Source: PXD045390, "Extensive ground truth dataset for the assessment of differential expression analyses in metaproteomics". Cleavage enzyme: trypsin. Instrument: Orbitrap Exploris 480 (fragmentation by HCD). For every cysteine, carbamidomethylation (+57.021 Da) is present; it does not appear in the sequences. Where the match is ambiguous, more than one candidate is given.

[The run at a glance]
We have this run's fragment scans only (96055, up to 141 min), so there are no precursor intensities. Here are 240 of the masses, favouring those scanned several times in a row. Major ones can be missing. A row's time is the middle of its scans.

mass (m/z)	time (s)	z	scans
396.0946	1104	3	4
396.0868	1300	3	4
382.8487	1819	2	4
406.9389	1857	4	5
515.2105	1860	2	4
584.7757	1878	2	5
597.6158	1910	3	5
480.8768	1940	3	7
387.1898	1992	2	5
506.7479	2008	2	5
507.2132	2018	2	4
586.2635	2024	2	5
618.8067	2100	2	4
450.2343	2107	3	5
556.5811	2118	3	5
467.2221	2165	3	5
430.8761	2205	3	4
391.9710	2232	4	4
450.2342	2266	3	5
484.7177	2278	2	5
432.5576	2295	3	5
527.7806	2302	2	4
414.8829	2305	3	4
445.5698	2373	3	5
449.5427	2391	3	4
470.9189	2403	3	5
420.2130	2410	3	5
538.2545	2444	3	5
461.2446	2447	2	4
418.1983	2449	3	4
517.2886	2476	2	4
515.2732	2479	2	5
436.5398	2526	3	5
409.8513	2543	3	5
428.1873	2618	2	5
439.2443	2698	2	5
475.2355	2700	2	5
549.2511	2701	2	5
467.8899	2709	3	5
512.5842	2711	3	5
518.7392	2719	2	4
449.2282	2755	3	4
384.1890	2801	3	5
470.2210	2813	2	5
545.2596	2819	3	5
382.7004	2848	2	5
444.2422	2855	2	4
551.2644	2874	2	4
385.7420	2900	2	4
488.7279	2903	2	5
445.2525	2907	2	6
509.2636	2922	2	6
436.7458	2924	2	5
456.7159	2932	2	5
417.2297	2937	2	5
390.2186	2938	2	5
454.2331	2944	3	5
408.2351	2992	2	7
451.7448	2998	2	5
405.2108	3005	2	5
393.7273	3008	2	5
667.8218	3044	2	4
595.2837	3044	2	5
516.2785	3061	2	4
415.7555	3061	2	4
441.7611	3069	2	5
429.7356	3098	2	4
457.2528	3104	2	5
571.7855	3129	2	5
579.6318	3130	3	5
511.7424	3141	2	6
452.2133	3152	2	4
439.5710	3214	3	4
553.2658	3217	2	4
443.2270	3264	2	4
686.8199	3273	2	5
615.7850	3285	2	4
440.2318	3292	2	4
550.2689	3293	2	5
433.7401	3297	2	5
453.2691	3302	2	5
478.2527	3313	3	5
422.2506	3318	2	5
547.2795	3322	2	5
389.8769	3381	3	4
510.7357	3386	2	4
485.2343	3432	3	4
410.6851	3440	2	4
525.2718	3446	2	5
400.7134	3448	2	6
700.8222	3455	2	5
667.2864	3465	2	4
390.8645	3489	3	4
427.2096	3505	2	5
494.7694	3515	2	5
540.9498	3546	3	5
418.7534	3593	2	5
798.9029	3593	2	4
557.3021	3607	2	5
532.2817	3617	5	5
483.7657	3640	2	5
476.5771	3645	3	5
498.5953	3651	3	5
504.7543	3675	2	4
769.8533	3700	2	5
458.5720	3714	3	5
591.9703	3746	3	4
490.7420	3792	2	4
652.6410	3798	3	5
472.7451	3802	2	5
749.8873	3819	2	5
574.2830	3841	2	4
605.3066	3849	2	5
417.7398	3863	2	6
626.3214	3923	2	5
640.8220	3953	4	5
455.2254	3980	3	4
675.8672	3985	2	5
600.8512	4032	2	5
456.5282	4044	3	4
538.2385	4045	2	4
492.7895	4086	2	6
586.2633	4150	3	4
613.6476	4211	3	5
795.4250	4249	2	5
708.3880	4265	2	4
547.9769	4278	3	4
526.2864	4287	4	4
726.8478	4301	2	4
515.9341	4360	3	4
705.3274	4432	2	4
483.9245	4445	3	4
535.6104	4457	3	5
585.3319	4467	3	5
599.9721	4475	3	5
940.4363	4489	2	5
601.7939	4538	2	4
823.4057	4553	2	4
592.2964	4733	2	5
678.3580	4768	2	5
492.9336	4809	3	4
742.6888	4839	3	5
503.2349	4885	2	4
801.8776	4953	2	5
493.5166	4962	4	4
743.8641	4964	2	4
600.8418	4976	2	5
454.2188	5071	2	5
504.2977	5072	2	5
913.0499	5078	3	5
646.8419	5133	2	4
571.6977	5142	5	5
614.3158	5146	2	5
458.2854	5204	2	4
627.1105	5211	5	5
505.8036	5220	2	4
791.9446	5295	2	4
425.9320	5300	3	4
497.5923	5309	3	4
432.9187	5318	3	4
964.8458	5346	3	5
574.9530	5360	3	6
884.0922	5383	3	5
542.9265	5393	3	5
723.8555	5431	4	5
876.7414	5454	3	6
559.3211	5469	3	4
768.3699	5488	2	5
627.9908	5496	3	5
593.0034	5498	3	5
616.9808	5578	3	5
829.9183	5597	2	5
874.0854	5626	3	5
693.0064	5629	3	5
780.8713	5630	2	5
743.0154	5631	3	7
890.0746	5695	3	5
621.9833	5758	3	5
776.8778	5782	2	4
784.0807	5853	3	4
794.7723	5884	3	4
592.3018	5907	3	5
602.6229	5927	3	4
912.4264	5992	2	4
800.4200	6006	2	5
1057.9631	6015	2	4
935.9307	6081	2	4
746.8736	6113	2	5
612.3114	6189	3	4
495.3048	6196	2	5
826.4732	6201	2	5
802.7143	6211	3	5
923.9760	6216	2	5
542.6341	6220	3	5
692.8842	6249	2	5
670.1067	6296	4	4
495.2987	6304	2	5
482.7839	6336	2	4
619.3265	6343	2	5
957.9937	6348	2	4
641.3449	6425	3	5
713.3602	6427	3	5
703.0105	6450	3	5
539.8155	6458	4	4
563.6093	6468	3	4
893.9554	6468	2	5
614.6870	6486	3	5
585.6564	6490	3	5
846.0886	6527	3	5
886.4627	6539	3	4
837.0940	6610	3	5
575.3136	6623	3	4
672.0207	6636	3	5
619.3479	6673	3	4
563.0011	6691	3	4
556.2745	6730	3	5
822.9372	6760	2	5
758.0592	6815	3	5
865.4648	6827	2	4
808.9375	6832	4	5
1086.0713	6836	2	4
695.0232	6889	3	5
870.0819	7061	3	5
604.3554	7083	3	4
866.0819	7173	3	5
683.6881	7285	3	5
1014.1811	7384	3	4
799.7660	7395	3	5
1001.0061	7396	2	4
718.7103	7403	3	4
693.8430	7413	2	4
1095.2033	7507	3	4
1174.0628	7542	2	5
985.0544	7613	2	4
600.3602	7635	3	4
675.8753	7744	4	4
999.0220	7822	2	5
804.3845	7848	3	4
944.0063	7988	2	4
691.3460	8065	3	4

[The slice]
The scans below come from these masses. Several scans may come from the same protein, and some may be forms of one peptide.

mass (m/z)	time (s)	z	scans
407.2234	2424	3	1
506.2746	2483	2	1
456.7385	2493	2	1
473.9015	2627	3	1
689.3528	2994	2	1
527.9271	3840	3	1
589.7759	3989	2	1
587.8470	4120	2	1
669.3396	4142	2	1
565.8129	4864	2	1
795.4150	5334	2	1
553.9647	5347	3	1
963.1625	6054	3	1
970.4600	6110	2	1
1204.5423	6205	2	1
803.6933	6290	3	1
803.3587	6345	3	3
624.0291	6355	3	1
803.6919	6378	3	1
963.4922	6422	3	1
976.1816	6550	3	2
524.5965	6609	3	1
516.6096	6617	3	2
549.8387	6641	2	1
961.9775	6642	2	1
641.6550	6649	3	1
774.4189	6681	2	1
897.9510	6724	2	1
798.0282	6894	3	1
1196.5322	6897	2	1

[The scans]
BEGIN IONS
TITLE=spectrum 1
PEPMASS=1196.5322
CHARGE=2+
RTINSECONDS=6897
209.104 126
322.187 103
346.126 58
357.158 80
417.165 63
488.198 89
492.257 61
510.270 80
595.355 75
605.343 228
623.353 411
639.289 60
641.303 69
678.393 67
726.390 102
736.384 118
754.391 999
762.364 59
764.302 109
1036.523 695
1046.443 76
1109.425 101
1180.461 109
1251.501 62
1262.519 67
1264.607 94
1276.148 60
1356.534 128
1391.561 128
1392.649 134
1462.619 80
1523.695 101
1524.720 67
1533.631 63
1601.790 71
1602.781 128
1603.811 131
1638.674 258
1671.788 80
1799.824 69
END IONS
Call: HAISTIMPGQPMQMFESEEAAS (0.90)
Source protein: RNA-binding protein Hfq (hfq, Q1MGZ1, Rhizobium johnstonii)
Annotation:
754.391 b7
1036.523 b10
623.353 b6
1638.674 y15
605.343 b6-H2O
1392.649 b13
1356.534 y12
209.104 b2
736.384 b7-H2O
322.187 b3
1523.695 b14
1264.607 b12
488.198 y5-H2O
357.158 internal-QPM
510.270 b5
595.355 a6
1799.824 b16
492.257 b5-H2O
639.289 internal-PGQPMQ
762.364 b14 2+
346.126 internal-ESE

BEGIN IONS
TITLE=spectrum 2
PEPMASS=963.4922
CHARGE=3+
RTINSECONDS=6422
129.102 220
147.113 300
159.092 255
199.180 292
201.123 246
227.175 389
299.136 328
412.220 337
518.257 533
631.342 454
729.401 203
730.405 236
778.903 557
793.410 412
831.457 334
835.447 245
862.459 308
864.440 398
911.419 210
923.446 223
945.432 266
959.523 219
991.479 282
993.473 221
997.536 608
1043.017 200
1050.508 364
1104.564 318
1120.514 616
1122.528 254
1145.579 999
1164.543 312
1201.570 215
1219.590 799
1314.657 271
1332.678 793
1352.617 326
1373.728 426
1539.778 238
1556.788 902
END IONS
Call: EVEN(deam)GKYDALVLPSNLGEQTVIDQQK (0.75)
Source protein: Solute-binding component of ABC transporter (RL1043, Q1MKG5, Rhizobium johnstonii), if the peptide is right
Annotation:
1145.579 y10
1556.788 y14
1219.590 b11
1332.678 b12
1120.514 b10
778.903 y14 2+
518.257 y4
631.342 y5
412.220 internal-LPSN
831.457 y7
299.136 internal-PSN
147.113 y1
1314.657 b12-H2O
201.123 a2
835.447 y15 2+
1539.778 y14-NH3
730.405 y6
129.102 y1-H2O
959.523 y8
1201.570 b11-H2O

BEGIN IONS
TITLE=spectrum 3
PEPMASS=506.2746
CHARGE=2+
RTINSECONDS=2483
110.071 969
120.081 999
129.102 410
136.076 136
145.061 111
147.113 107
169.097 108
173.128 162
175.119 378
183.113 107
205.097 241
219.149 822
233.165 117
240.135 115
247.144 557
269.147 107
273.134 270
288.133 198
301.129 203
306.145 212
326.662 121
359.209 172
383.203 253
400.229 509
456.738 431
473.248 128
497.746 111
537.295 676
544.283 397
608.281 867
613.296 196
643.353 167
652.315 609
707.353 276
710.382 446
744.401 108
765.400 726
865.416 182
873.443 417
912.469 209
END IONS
Call: VFIDHPQR (0.99)
Source protein: Regulatory protein VirG (RL2739, Q1MFP6, Rhizobium johnstonii)
Annotation:
120.081 imm(F)
110.071 imm(H)
219.149 a2
765.400 y6
652.315 y5
247.144 b2
400.229 y3
456.738 y7 2+
175.119 y1
383.203 y6 2+
912.469 y7
326.662 y5 2+
269.147 y4 2+
Further peaks fit a co-eluting peptide: FGTVASQM(ox)R, charge 2, m/z 506.75; its peaks: b2 205.097, b3 306.145, y5 608.281, y6 707.353, y8 865.416

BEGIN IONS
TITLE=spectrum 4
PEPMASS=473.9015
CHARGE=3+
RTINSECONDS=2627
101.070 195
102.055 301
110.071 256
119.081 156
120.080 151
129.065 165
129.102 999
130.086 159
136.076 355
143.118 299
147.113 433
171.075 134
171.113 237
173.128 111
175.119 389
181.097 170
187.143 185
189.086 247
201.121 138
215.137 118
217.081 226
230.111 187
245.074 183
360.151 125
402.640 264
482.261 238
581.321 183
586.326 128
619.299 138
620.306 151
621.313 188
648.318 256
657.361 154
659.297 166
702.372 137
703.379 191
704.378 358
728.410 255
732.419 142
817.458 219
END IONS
Call: SEENKALSADIDK (0.90)
Source protein: Solute-binding component of ABC transporter (RL1043, Q1MKG5, Rhizobium johnstonii)
Annotation:
129.102 y1-H2O
147.113 y1
102.055 imm(E)
648.318 y6
189.086 a2
217.081 b2
659.297 b6
130.086 y1-NH3

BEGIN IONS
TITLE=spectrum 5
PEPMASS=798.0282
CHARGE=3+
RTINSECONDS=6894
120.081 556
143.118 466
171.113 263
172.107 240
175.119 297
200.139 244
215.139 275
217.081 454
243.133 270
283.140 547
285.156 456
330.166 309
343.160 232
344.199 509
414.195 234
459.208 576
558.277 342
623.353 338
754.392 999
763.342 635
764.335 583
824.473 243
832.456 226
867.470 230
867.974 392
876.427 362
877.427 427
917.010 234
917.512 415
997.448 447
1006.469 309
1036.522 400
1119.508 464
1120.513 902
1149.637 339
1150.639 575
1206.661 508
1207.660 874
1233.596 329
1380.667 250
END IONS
The same neutral mass as scan 1, at another charge and at about the same time. Shared peaks include that scan's b6, b7 and b10.
Call: HAISTIMPGQPMQMFESEEAAS (0.60)
Source protein: RNA-binding protein Hfq (hfq, Q1MGZ1, Rhizobium johnstonii), if the peptide is right
Annotation:
754.392 b7
120.081 imm(F)
1036.522 b10
558.277 b11-H2O 2+
623.353 b6
Further peaks fit a co-eluting peptide: TDIEVVAINDLGPVETNAHLLR, charge 3, m/z 797.09; its peaks: y1 175.119, b2 217.081, b3 330.166, b4 459.208, y7 824.473, y10 1149.637, y11 1206.661

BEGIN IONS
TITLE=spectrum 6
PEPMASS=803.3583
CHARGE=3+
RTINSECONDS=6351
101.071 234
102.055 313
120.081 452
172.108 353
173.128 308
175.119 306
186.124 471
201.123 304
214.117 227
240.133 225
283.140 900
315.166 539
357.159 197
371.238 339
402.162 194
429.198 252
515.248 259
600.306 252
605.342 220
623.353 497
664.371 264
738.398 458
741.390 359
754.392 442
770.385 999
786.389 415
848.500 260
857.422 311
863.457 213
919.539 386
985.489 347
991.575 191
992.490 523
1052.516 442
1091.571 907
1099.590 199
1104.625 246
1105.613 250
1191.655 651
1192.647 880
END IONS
Against scan 1, the neutral mass is about 16.00 Da heavier. Shared peaks include scan 1's b6. Moved by the same mass: that scan's b7 to 770.385, b10 to 1052.516.
Call: HAISTIM(ox)PGQPMQMFESEEAAS (0.60)
Source protein: RNA-binding protein Hfq (hfq, Q1MGZ1, Rhizobium johnstonii), if the peptide is right
Annotation:
770.385 b7
623.353 b6
120.081 imm(F)
1052.516 b10
102.055 imm(E)
101.071 imm(Q)
605.342 b6-H2O
Further peaks fit a co-eluting peptide: SLNVSNAAAIALYAAR, charge 2, m/z 802.95; its peaks: y1 175.119, b2 201.123, b3 315.166, y8 848.500, y9 919.539, y12 1191.655

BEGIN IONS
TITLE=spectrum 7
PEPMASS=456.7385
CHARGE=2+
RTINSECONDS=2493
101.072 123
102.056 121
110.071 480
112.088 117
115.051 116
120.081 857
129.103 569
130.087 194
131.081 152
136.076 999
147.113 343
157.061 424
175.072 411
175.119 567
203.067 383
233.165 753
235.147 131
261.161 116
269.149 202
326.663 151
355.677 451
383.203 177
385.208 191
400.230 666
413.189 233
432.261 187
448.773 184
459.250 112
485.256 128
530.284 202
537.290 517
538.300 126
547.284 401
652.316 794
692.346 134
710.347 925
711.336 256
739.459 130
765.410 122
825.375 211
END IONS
Compared with scan 3, the neutral mass is about 99.07 Da lighter. Shared peaks include that scan's y1, y3, y4 2+, y5, y5 2+, y6 and y6 2+.
Call: FIDHPQR (0.98)
Source protein: Regulatory protein VirG (RL2739, Q1MFP6, Rhizobium johnstonii)
Annotation:
120.081 imm(F)
652.316 y5
233.165 a2
400.230 y3
175.119 y1
537.290 y4
110.071 imm(H)
269.149 y4 2+
383.203 y6 2+
326.663 y5 2+
101.072 imm(Q)
765.410 y6
112.088 imm(R-NH3)
261.161 b2

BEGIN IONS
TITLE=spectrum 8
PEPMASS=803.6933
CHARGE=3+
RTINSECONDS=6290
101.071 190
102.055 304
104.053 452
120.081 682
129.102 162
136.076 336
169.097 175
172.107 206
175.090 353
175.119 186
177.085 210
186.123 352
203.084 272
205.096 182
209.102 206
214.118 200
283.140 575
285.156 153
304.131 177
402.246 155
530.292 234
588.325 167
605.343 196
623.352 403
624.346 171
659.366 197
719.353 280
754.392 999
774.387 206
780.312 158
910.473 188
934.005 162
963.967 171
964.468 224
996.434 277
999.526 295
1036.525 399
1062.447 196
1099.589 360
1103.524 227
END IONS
Call: HAISTIMPGQPMQM(ox)FESEEAAS via the M+1 peak (0.30); alternatively HAISTIMPGQPM(ox)QMFESEEAAS via the M+1 peak (0.30)
Source protein: RNA-binding protein Hfq (hfq, Q1MGZ1, Rhizobium johnstonii), if the peptide is right
Annotation, taking the likeliest candidate:
754.392 b7
120.081 imm(F)
283.140 internal-PGQ
104.053 imm(M)
623.352 b6
1036.525 b10
102.055 imm(E)
177.085 y2
209.102 b2
605.343 b6-H2O
101.071 imm(Q)

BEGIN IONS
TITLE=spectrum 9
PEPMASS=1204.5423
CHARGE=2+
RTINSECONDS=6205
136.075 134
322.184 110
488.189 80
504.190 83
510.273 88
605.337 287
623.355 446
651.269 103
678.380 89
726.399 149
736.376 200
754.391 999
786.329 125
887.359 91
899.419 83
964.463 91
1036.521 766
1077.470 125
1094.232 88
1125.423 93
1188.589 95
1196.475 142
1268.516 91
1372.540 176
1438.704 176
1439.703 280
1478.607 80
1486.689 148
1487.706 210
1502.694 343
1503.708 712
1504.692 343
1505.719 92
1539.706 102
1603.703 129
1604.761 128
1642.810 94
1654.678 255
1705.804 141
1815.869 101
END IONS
Against scan 1, the neutral mass is about 16.02 Da heavier. Shared peaks include that scan's b3, b5, b6, b7 and b10. Moved by the same mass: that scan's b14 to 1539.706, y12 to 1372.540, y15 to 1654.678.
Call: HAISTIMPGQPM(ox)QMFESEEAAS (0.55); alternatively HAISTIMPGQPMQM(ox)FESEEAAS (0.30)
Source protein: RNA-binding protein Hfq (hfq, Q1MGZ1, Rhizobium johnstonii)
Annotation, taking the likeliest candidate:
754.391 b7
1036.521 b10
623.355 b6
605.337 b6-H2O
1654.678 y15
736.376 b7-H2O
1372.540 y12
726.399 a7
322.184 b3
1539.706 b14
510.273 b5
899.419 b16-H2O 2+
488.189 y5-H2O

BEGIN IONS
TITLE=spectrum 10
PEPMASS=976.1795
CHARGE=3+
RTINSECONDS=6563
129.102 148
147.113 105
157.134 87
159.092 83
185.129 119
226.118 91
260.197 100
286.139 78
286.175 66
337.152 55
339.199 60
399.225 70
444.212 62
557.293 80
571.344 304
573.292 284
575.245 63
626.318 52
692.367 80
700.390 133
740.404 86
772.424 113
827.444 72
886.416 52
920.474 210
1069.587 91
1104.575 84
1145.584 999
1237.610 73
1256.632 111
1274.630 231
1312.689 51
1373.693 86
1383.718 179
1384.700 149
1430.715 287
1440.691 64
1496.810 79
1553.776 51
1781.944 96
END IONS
Call: IATAAESKPLSWGAIGVEPQGYEPDVLK (0.99)
Source protein: Solute-binding component of ABC transporter (RL1043, Q1MKG5, Rhizobium johnstonii)
Annotation:
1145.584 y10
571.344 y5
1430.715 y13
573.292 y10 2+
1274.630 y11
920.474 y8
1383.718 b14
129.102 y1-H2O
700.390 y6
185.129 b2
772.424 b8
147.113 y1
260.197 y2
1781.944 b18
1069.587 b11
226.118 internal-PQ
157.134 a2
1373.693 y12
159.092 imm(W)
557.293 b6
692.367 b14 2+
1496.810 b15
286.139 internal-GVE
399.225 internal-IGVE
286.175 b3
575.245 internal-PQGYE
339.199 b4-H2O
626.318 b7-H2O
1312.689 b13

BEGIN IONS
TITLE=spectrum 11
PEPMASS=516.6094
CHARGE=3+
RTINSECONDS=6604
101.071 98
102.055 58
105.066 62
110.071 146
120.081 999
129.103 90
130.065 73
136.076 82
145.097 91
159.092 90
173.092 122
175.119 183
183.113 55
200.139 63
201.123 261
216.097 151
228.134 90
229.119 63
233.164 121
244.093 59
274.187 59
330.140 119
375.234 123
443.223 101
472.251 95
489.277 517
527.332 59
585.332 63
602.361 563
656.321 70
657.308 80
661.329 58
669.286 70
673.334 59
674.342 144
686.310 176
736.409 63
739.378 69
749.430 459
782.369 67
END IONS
Call: SQNLQDLFLNTVR (0.99)
Source protein: RNA-binding protein Hfq (hfq, Q1MGZ1, Rhizobium johnstonii)
Annotation:
120.081 imm(F)
602.361 y5
489.277 y4
749.430 y6
201.123 internal-TV
175.119 y1
686.310 b6
216.097 b2
375.234 y3
330.140 b3
443.223 b4
101.071 imm(Q)
472.251 y4-NH3
228.134 internal-NL
669.286 b6-NH3
782.369 b7-NH3
585.332 y5-NH3
200.139 internal-NL-CO
229.119 internal-DL
244.093 internal-QD
274.187 y2
183.113 internal-TV-H2O

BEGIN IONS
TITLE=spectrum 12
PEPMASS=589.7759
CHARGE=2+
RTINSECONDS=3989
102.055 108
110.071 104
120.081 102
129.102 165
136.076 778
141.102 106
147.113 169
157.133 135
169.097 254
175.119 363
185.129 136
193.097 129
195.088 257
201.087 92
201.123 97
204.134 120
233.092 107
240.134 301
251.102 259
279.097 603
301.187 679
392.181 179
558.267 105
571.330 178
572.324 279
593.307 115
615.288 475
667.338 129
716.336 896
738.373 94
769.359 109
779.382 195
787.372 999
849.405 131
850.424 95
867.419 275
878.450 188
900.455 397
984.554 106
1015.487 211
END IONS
Call: YDIATGGYYR (0.99)
Source protein: Solute-binding component of ABC transporter (RL1043, Q1MKG5, Rhizobium johnstonii)
Annotation:
787.372 y7
716.336 y6
136.076 imm(Y)
279.097 b2
615.288 y5
900.455 y8
175.119 y1
251.102 a2
1015.487 y9
392.181 b3
185.129 internal-IA
157.133 internal-IA-CO
769.359 y7-H2O
558.267 y4
Further peaks fit a co-eluting peptide: GHADVLWVPGK, charge 2, m/z 589.82; its peaks: y1 147.113, b2 195.088, y2 204.134, y3 301.187, b6 593.307, b7 779.382, b8 878.450, y9 984.554

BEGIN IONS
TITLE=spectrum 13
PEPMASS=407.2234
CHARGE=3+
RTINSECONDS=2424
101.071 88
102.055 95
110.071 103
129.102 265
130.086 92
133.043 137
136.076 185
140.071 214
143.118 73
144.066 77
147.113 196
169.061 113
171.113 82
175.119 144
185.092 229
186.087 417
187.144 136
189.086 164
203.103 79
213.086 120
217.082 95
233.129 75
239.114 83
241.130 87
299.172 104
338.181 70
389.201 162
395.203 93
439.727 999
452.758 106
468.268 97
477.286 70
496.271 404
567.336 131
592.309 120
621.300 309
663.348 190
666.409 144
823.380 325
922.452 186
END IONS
Call: DTVTHVVHGVR (0.90)
Source protein: Sarcosine oxidase delta subunit (soxD2, Q1M5H5, Rhizobium johnstonii)
Annotation:
189.086 a2
175.119 y1
666.409 y6
567.336 y5
452.758 y8 2+
110.071 imm(H)
468.268 y4
217.082 b2

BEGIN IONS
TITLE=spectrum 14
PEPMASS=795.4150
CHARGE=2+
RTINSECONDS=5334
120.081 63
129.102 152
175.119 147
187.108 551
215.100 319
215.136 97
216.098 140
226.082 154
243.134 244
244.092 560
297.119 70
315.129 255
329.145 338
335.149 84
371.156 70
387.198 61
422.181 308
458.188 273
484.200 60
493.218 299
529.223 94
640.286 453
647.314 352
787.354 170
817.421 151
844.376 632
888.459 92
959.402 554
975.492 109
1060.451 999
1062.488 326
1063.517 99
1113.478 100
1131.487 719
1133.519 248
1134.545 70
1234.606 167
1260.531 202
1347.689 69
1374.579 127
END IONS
Call: IEITASSAGIPYPDR (0.90)
Source protein: Solute-binding component of ABC transporter (RL1043, Q1MKG5, Rhizobium johnstonii)
Annotation:
647.314 y5
243.134 b2
1234.606 y12
817.421 y7
175.119 y1
975.492 y9
215.136 a2
888.459 y8
1347.689 y13
387.198 y3
Further peaks fit a co-eluting peptide: DVNEATDGFFASCR, charge 2, m/z 794.84; its peaks: b3 329.145, y2 335.149, y3 422.181, b4 458.188, y4 493.218, b5 529.223, y5 640.286, y6 787.354, y7 844.376, y8 959.402, y9 1060.451, y10 1131.487, y11 1260.531, y12 1374.579

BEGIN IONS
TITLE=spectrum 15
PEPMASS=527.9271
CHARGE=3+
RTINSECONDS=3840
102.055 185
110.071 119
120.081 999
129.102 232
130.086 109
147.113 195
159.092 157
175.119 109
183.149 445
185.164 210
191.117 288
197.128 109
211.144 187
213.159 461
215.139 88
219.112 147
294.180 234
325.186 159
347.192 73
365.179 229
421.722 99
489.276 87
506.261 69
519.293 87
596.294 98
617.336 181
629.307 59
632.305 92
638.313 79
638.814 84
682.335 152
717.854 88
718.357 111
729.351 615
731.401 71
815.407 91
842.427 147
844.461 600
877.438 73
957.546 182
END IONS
Call: FATAWQEKNPDFK (0.99)
Source protein: Solute-binding component of ABC transporter (RL1043, Q1MKG5, Rhizobium johnstonii)
Annotation:
120.081 imm(F)
191.117 a2
294.180 y2
129.102 y1-H2O
147.113 y1
102.055 imm(E)
159.092 imm(W)
682.335 y11 2+
219.112 b2
718.357 y12 2+ isotope
130.086 y1-NH3
596.294 y9 2+
717.854 y12 2+
877.438 y7
506.261 y4

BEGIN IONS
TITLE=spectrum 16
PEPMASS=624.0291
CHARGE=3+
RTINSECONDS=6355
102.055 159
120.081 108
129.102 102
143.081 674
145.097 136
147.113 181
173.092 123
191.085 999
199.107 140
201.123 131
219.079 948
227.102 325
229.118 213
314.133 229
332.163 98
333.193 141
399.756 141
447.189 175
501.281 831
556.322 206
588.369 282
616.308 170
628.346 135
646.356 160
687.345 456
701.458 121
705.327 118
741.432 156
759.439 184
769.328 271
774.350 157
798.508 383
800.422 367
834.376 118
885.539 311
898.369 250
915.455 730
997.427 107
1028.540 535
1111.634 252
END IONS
Call: EKQFLIPESPIGASLIK (0.45); alternatively EKQFLLPESPIGASLIK (0.45)
Source protein: Solute-binding component of ABC transporter (RL1043, Q1MKG5, Rhizobium johnstonii)
Annotation, taking the likeliest candidate:
798.508 y8
885.539 y9
588.369 y6
1111.634 y11
314.133 internal-PES
556.322 y11 2+
759.439 b6
147.113 y1
646.356 b5
102.055 a1
741.432 b6-H2O
399.756 y8 2+
628.346 b5-H2O
701.458 y7
120.081 imm(F)
129.102 y1-H2O
Further peaks fit a co-eluting peptide: SMLDLADPAWK, charge 2, m/z 623.81; its peaks: b2 219.079, b3 332.163, y2 333.193, b4 447.189, y4 501.281, y5 616.308, y6 687.345, y8 915.455, y9 1028.540

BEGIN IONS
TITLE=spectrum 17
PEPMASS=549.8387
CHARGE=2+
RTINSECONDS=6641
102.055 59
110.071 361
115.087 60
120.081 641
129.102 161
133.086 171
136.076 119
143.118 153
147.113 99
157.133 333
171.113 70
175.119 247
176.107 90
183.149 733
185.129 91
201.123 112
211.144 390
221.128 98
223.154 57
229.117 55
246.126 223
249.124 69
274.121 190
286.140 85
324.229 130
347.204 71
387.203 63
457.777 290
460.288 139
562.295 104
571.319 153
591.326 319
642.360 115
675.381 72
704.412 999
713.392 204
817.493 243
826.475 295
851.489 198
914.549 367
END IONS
Call: AIPILMLTAR (0.99)
Source protein: Regulatory protein VirG (RL2739, Q1MFP6, Rhizobium johnstonii)
Annotation:
704.412 y6
914.549 y8
157.133 a2
591.326 y5
457.777 y8 2+
175.119 y1
817.493 y7
460.288 y4
324.229 internal-IPI
185.129 b2
347.204 y3

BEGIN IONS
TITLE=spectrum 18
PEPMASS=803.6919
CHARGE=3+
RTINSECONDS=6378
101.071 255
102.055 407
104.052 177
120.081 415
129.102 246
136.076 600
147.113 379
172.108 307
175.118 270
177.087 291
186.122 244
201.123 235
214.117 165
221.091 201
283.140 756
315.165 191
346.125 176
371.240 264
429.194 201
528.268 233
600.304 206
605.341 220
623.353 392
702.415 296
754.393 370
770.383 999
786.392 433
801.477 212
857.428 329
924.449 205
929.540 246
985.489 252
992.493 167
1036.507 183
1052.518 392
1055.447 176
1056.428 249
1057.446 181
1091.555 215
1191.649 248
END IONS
Call: HAISTIM(ox)PGQPMQMFESEEAAS via the M+1 peak (0.55)
Source protein: RNA-binding protein Hfq (hfq, Q1MGZ1, Rhizobium johnstonii), if the peptide is right
Annotation:
770.383 b7
283.140 internal-PGQ
120.081 imm(F)
102.055 imm(E)
623.353 b6
1052.518 b10
177.087 y2
101.071 imm(Q)
605.341 b6-H2O
924.449 b9
104.052 imm(M)
346.125 internal-ESE

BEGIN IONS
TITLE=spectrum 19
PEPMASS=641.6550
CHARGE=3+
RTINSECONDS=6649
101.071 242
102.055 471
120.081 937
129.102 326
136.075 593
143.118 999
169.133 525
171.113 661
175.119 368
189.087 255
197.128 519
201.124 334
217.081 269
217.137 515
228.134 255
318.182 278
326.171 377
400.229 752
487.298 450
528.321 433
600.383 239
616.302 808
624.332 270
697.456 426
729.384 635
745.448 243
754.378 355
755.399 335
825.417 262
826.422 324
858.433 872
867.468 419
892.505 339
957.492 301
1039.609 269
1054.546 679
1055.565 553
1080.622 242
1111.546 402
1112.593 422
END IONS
Call: SEGYVFSVPVEISEPRQ (0.99)
Source protein: Regulatory protein VirG (RL2739, Q1MFP6, Rhizobium johnstonii)
Annotation:
120.081 imm(F)
858.433 y7
616.302 y5
400.229 y3
1054.546 y9
729.384 y6
136.075 imm(Y)
102.055 imm(E)
326.171 internal-PVE
957.492 y8
217.081 b2
825.417 y14 2+
189.087 a2
101.071 imm(Q)

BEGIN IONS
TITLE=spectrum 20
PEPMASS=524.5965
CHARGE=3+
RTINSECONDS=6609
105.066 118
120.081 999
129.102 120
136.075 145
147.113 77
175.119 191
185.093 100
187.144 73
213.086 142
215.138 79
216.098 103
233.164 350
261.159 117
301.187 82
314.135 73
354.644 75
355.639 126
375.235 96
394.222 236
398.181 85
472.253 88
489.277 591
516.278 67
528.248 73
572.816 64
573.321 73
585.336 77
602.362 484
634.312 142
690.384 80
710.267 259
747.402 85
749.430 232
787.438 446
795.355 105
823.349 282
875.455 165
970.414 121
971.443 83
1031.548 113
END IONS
Compared with scan 11, the neutral mass is about 23.96 Da heavier. Shared peaks include that scan's b2, y1, y3, y4, y5 and y6. Shifted by that mass: scan 11's b6 to 710.267.
Call: SQNLQDLFLNTVR, carrying an aluminium ion in place of three protons (+23.958 Da) at an undetermined site (0.90)
Source protein: RNA-binding protein Hfq (hfq, Q1MGZ1, Rhizobium johnstonii)
Annotation:
120.081 imm(F)
489.277 y4
602.362 y5
233.164 internal-LF-CO
823.349 b7
710.267 b6
749.430 y6
175.119 y1
970.414 b8
261.159 internal-LF
795.355 a7
216.098 b2
375.235 y3
472.253 y4-NH3
585.336 y5-NH3

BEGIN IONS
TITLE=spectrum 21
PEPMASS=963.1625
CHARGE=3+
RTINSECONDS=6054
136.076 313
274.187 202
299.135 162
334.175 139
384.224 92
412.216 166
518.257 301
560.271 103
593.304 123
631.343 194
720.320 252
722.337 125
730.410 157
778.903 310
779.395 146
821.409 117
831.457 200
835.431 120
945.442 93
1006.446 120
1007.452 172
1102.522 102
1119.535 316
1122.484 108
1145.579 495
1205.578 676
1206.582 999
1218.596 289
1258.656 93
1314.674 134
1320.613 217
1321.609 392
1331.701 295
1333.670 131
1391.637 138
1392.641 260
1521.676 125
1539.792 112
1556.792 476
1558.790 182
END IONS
Call: EVENGKYDALVLPSNLGEQTVIDQQK (0.90)
Source protein: Solute-binding component of ABC transporter (RL1043, Q1MKG5, Rhizobium johnstonii)
Annotation:
1145.579 y10
1556.792 y14
1119.535 b10
136.076 imm(Y)
778.903 y14 2+
518.257 y4
1331.701 b12
1218.596 b11
831.457 y7
631.343 y5
299.135 internal-PSN
730.410 y6
1314.674 b12-NH3
835.431 y15 2+
1006.446 b9
560.271 b10 2+
1258.656 y11
Further peaks fit a co-eluting peptide: LGYAEADPTADVEGFDVR, charge 2, m/z 962.95; its peaks: y2 274.187, b3 334.175, y5 593.304, b7 720.320, y11 1205.578, y12 1320.613, y13 1391.637

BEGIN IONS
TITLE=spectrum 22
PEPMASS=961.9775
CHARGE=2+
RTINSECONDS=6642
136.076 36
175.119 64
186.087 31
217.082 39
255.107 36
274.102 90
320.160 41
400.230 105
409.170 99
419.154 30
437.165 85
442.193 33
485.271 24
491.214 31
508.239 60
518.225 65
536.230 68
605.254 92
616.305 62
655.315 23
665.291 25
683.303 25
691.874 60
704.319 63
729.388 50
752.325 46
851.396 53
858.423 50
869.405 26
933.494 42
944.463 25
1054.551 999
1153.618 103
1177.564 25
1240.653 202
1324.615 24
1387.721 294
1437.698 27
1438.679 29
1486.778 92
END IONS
Same neutral mass as scan 19, at another charge and at about the same time. The peaks in common include that scan's b2, y3, y5, y6, y7 and y9.
Call: SEGYVFSVPVEISEPRQ (0.99)
Source protein: Regulatory protein VirG (RL2739, Q1MFP6, Rhizobium johnstonii)
Annotation:
1054.551 y9
1387.721 y12
1240.653 y11
400.230 y3
1153.618 y10
409.170 a4
1486.778 y13
274.102 b3
437.165 b4
536.230 b5
518.225 b5-H2O
616.305 y5
508.239 a5
851.396 b8-H2O
729.388 y6
858.423 y7
752.325 b7-H2O
320.160 internal-GYV
217.082 b2
136.076 imm(Y)
419.154 b4-H2O
869.405 b8
665.291 b6-H2O
683.303 b6

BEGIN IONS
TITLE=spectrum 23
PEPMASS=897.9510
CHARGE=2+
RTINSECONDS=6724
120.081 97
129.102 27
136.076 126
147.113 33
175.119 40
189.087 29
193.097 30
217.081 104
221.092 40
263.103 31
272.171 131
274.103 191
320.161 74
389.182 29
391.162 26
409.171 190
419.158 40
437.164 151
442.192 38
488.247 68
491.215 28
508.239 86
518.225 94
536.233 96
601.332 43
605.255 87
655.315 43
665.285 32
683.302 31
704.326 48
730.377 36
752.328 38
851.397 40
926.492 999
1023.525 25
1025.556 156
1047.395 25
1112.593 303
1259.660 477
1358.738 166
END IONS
Against scan 22, the neutral mass is about 128.05 Da lighter. Recurring here: scan 22's b2, b3, b4, b5 and b6. Moved by the same mass: that scan's y3 to 272.171 (y2 here), y5 to 488.247 (y4 here), y6 to 601.332 (y5 here), y7 to 730.377 (y6 here), y9 to 926.492 (y8 here).
Call: SEGYVFSVPVEISEPR (0.99)
Source protein: Regulatory protein VirG (RL2739, Q1MFP6, Rhizobium johnstonii)
Annotation:
926.492 y8
1259.660 y11
1112.593 y10
274.103 b3
409.171 a4
1358.738 y12
1025.556 y9
437.164 b4
272.171 y2
136.076 imm(Y)
217.081 b2
120.081 imm(F)
536.233 b5
518.225 b5-H2O
508.239 a5
320.161 internal-GYV
488.247 y4
601.332 y5
175.119 y1
419.158 b4-H2O
221.092 internal-GY
851.397 b8-H2O
752.328 b7-H2O
730.377 y6
665.285 b6-H2O
683.302 b6
193.097 internal-GY-CO
189.087 a2

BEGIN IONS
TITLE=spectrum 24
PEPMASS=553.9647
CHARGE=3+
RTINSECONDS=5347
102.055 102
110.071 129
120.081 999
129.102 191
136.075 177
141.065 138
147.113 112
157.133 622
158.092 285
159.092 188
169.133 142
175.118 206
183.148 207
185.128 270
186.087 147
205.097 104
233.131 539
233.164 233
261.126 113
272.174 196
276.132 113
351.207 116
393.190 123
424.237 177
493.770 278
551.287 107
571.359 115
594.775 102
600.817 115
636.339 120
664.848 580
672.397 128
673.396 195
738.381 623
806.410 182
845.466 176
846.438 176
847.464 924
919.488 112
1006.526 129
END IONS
Call: ALFGAVDGLDGEAIRR (0.99)
Source protein: DUF4174 domain-containing protein (RL0773, Q1ML86, Rhizobium johnstonii)
Annotation:
120.081 imm(F)
738.381 y14 2+
157.133 a2
664.848 y13 2+
158.092 y1-NH3
493.770 y9 2+
185.128 b2
175.118 y1
636.339 y12 2+
351.207 y6 2+
600.817 y11 2+
276.132 internal-FGA
551.287 y10 2+
205.097 internal-FG
102.055 imm(E)

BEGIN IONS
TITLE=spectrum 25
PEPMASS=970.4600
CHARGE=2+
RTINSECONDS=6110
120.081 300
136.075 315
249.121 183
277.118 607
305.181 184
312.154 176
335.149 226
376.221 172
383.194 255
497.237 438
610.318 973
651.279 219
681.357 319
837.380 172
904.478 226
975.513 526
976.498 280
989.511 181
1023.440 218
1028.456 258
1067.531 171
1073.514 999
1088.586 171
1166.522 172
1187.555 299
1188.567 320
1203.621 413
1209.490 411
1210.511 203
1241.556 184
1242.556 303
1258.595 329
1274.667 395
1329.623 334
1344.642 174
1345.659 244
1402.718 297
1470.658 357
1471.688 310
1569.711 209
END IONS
Call: FEMEGAADIAQETGLATGK via the M+1 peak (0.99)
Source protein: Solute-binding component of ABC transporter (RL1043, Q1MKG5, Rhizobium johnstonii)
Annotation:
277.118 b2
975.513 y10
1203.621 y12
1274.667 y13
120.081 imm(F)
1402.718 y15
904.478 y9
305.181 y3
249.121 a2
376.221 y4
1088.586 y11

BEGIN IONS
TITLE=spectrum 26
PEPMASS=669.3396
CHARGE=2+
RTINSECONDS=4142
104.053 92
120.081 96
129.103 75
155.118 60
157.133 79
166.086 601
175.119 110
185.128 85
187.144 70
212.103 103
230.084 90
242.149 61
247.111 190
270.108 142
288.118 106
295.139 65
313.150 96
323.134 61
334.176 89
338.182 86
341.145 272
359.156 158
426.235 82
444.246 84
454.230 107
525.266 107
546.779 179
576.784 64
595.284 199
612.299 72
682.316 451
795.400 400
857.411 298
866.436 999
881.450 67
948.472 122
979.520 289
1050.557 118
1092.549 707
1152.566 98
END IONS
Call: EGTAIALSGAEYR (0.99)
Source protein: Regulatory protein VirG (RL2739, Q1MFP6, Rhizobium johnstonii)
Annotation:
866.436 y8
682.316 y6
795.400 y7
979.520 y9
341.145 b4-H2O
595.284 y5
359.156 b4
270.108 b3-H2O
1050.557 y10
175.119 y1
525.266 b6-H2O
454.230 b5-H2O
288.118 b3
338.182 y2
185.128 internal-AI
157.133 internal-AI-CO

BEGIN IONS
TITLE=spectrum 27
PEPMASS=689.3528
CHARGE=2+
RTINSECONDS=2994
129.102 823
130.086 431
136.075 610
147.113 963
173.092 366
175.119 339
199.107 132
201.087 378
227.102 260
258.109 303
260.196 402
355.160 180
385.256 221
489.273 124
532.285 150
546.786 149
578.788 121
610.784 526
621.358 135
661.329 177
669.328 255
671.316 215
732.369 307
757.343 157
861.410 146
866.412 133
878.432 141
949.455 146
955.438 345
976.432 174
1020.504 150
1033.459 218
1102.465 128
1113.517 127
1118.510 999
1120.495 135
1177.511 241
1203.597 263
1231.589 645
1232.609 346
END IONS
Call: LGDDAREPTYIK (0.95)
Source protein: Regulatory protein VirG (RL2739, Q1MFP6, Rhizobium johnstonii)
Annotation:
1118.510 b10
147.113 y1
129.102 y1-H2O
1231.589 b11
136.075 imm(Y)
130.086 y1-NH3
260.196 y2
955.438 b9
1203.597 a11
227.102 internal-EP
757.343 b7
546.786 y9 2+
621.358 y5
199.107 internal-PT
489.273 y8 2+

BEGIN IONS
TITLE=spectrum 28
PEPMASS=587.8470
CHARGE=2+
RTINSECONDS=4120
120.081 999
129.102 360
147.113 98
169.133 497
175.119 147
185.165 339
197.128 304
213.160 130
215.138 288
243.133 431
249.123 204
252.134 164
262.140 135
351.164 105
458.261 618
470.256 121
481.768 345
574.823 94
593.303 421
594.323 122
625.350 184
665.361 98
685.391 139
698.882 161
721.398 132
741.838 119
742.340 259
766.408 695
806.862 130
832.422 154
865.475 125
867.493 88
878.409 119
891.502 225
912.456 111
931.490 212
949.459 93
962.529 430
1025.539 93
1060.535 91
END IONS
Call: IVPVTAGGGIYK (0.99)
Source protein: Solute-binding component of ABC transporter (RL1043, Q1MKG5, Rhizobium johnstonii)
Annotation:
766.408 y8
962.529 y10
129.102 y1-H2O
481.768 y10 2+
185.165 a2
213.160 b2
865.475 y9
594.323 y6
147.113 y1
665.361 y7
Further peaks fit a co-eluting peptide: IEVM(ox)NIPVDK, charge 2, m/z 587.31; its peaks: b2 243.133, y2 262.140, y4 458.261, y6 685.391, y7 832.422, y8 931.490, y9 1060.535

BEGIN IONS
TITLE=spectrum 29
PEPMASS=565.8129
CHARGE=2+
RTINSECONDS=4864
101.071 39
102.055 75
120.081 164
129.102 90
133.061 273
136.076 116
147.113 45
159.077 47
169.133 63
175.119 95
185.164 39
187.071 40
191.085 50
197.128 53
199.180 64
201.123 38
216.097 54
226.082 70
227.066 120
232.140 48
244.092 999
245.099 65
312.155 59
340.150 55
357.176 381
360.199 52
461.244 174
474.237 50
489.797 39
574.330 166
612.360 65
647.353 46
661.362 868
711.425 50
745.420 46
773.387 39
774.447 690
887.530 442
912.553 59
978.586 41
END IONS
Call: DQLLSLTQGR (0.99)
Source protein: Regulatory protein VirG (RL2739, Q1MFP6, Rhizobium johnstonii)
Annotation:
244.092 b2
661.362 y6
774.447 y7
887.530 y8
357.176 b3
461.244 y4
574.330 y5
227.066 b2-NH3
175.119 y1
226.082 b2-H2O
340.150 b3-NH3
216.097 a2
360.199 y3
232.140 y2
101.071 imm(Q)
201.123 internal-LS
Further peaks fit a co-eluting peptide: IM(ox)NVIGEPVDEAGPLVTAHKR, charge 4, m/z 566.30; its peaks: b4 474.237, y5 612.360, y6 711.425, b7 773.387, y9 978.586

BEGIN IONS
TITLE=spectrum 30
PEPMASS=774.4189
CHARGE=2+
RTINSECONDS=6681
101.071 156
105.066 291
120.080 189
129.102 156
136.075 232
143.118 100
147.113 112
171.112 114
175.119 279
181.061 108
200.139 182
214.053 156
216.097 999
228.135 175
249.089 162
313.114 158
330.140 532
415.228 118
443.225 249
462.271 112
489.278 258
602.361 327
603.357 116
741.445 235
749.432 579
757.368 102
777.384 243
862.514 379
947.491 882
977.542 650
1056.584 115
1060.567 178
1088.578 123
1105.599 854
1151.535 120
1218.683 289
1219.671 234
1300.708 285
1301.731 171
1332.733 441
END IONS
Same neutral mass as scan 11, at another charge. Shared peaks include that scan's b2, b3, b4, y1, y4, y5 and y6.
Call: SQNLQDLFLNTVR (0.90)
Source protein: RNA-binding protein Hfq (hfq, Q1MGZ1, Rhizobium johnstonii)
Annotation:
216.097 b2
1105.599 y9
977.542 y8
749.432 y6
330.140 b3
1332.733 y11
862.514 y7
602.361 y5
1218.683 y10
175.119 y1
489.278 y4
443.225 b4
120.080 imm(F)
200.139 internal-NL-CO
228.135 internal-NL
313.114 b3-NH3
101.071 imm(Q)
1088.578 y9-NH3
415.228 a4

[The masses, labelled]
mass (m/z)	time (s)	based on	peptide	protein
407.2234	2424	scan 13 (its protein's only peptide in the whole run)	DTVTHVVHGVR	soxD2 (rests on one peptide)
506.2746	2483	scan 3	VFIDHPQR	Regulatory protein VirG (Q1MFP6)
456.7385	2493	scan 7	FIDHPQR	Regulatory protein VirG (Q1MFP6)
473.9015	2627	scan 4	SEENKALSADIDK	Solute-binding component of ABC transporter (Q1MKG5)
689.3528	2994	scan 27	LGDDAREPTYIK	Regulatory protein VirG (Q1MFP6)
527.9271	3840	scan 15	FATAWQEKNPDFK	Solute-binding component of ABC transporter (Q1MKG5)
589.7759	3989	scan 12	YDIATGGYYR	Solute-binding component of ABC transporter (Q1MKG5)
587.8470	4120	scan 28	IVPVTAGGGIYK	Solute-binding component of ABC transporter (Q1MKG5)
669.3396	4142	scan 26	EGTAIALSGAEYR	Regulatory protein VirG (Q1MFP6)
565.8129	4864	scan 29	DQLLSLTQGR	Regulatory protein VirG (Q1MFP6)
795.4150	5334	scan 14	IEITASSAGIPYPDR	Solute-binding component of ABC transporter (Q1MKG5)
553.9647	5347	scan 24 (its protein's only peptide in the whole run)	ALFGAVDGLDGEAIRR	DUF4174 domain-containing protein (Q1ML86) (rests on one peptide)
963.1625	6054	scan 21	EVENGKYDALVLPSNLGEQTVIDQQK	Solute-binding component of ABC transporter (Q1MKG5)
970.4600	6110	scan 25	FEMEGAADIAQETGLATGK via the M+1 peak	Solute-binding component of ABC transporter (Q1MKG5)
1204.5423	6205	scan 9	HAISTIMPGQPM(ox)QMFESEEAAS (site uncertain)	hfq
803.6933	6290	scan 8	HAISTIMPGQPMQM(ox)FESEEAAS via the M+1 peak (only a guess)	hfq, if the peptide is right
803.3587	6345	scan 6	HAISTIM(ox)PGQPMQMFESEEAAS (uncertain)	hfq, if the peptide is right
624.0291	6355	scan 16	EKQFLIPESPIGASLIK (I or L uncertain)	Solute-binding component of ABC transporter (Q1MKG5)
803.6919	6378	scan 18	HAISTIM(ox)PGQPMQMFESEEAAS via the M+1 peak (uncertain)	hfq, if the peptide is right
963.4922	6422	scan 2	EVEN(deam)GKYDALVLPSNLGEQTVIDQQK (uncertain)	Solute-binding component of ABC transporter (Q1MKG5), if the peptide is right
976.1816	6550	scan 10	IATAAESKPLSWGAIGVEPQGYEPDVLK	Solute-binding component of ABC transporter (Q1MKG5)
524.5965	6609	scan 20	SQNLQDLFLNTVR with an aluminium ion in place of three protons (+23.958 Da) (unlocalised)	hfq
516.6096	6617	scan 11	SQNLQDLFLNTVR	hfq
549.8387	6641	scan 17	AIPILMLTAR	Regulatory protein VirG (Q1MFP6)
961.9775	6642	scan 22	SEGYVFSVPVEISEPRQ	Regulatory protein VirG (Q1MFP6)
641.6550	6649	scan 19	SEGYVFSVPVEISEPRQ	Regulatory protein VirG (Q1MFP6)
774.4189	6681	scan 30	SQNLQDLFLNTVR	hfq
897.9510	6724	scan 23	SEGYVFSVPVEISEPR	Regulatory protein VirG (Q1MFP6)
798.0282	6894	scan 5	HAISTIMPGQPMQMFESEEAAS (uncertain)	hfq, if the peptide is right
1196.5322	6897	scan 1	HAISTIMPGQPMQMFESEEAAS	hfq

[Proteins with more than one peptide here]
- Scans 1, 9, 11, 20 and 30: 2 peptides of RNA-binding protein Hfq (hfq, Q1MGZ1, Rhizobium johnstonii). These scans cover residues 5-17 and 59-80 of its 80 residues. Scans 5, 6, 8 and 18 may belong here too.
- Scans 3, 7, 17, 19, 22, 23, 26, 27 and 29: 8 peptides of Regulatory protein VirG (RL2739, Q1MFP6, Rhizobium johnstonii). These scans cover residues 77-86, 158-170, 174-181, 186-195, 215-226 and 230-246 of its 246 residues.
- Scans 4, 10, 12, 14, 15, 16, 21, 25 and 28: 9 peptides of Solute-binding component of ABC transporter (RL1043, Q1MKG5, Rhizobium johnstonii). These scans cover residues 39-66, 77-105, 110-126, 146-185, 188-213 and 234-246 of its 274 residues. Scan 2 may belong here too.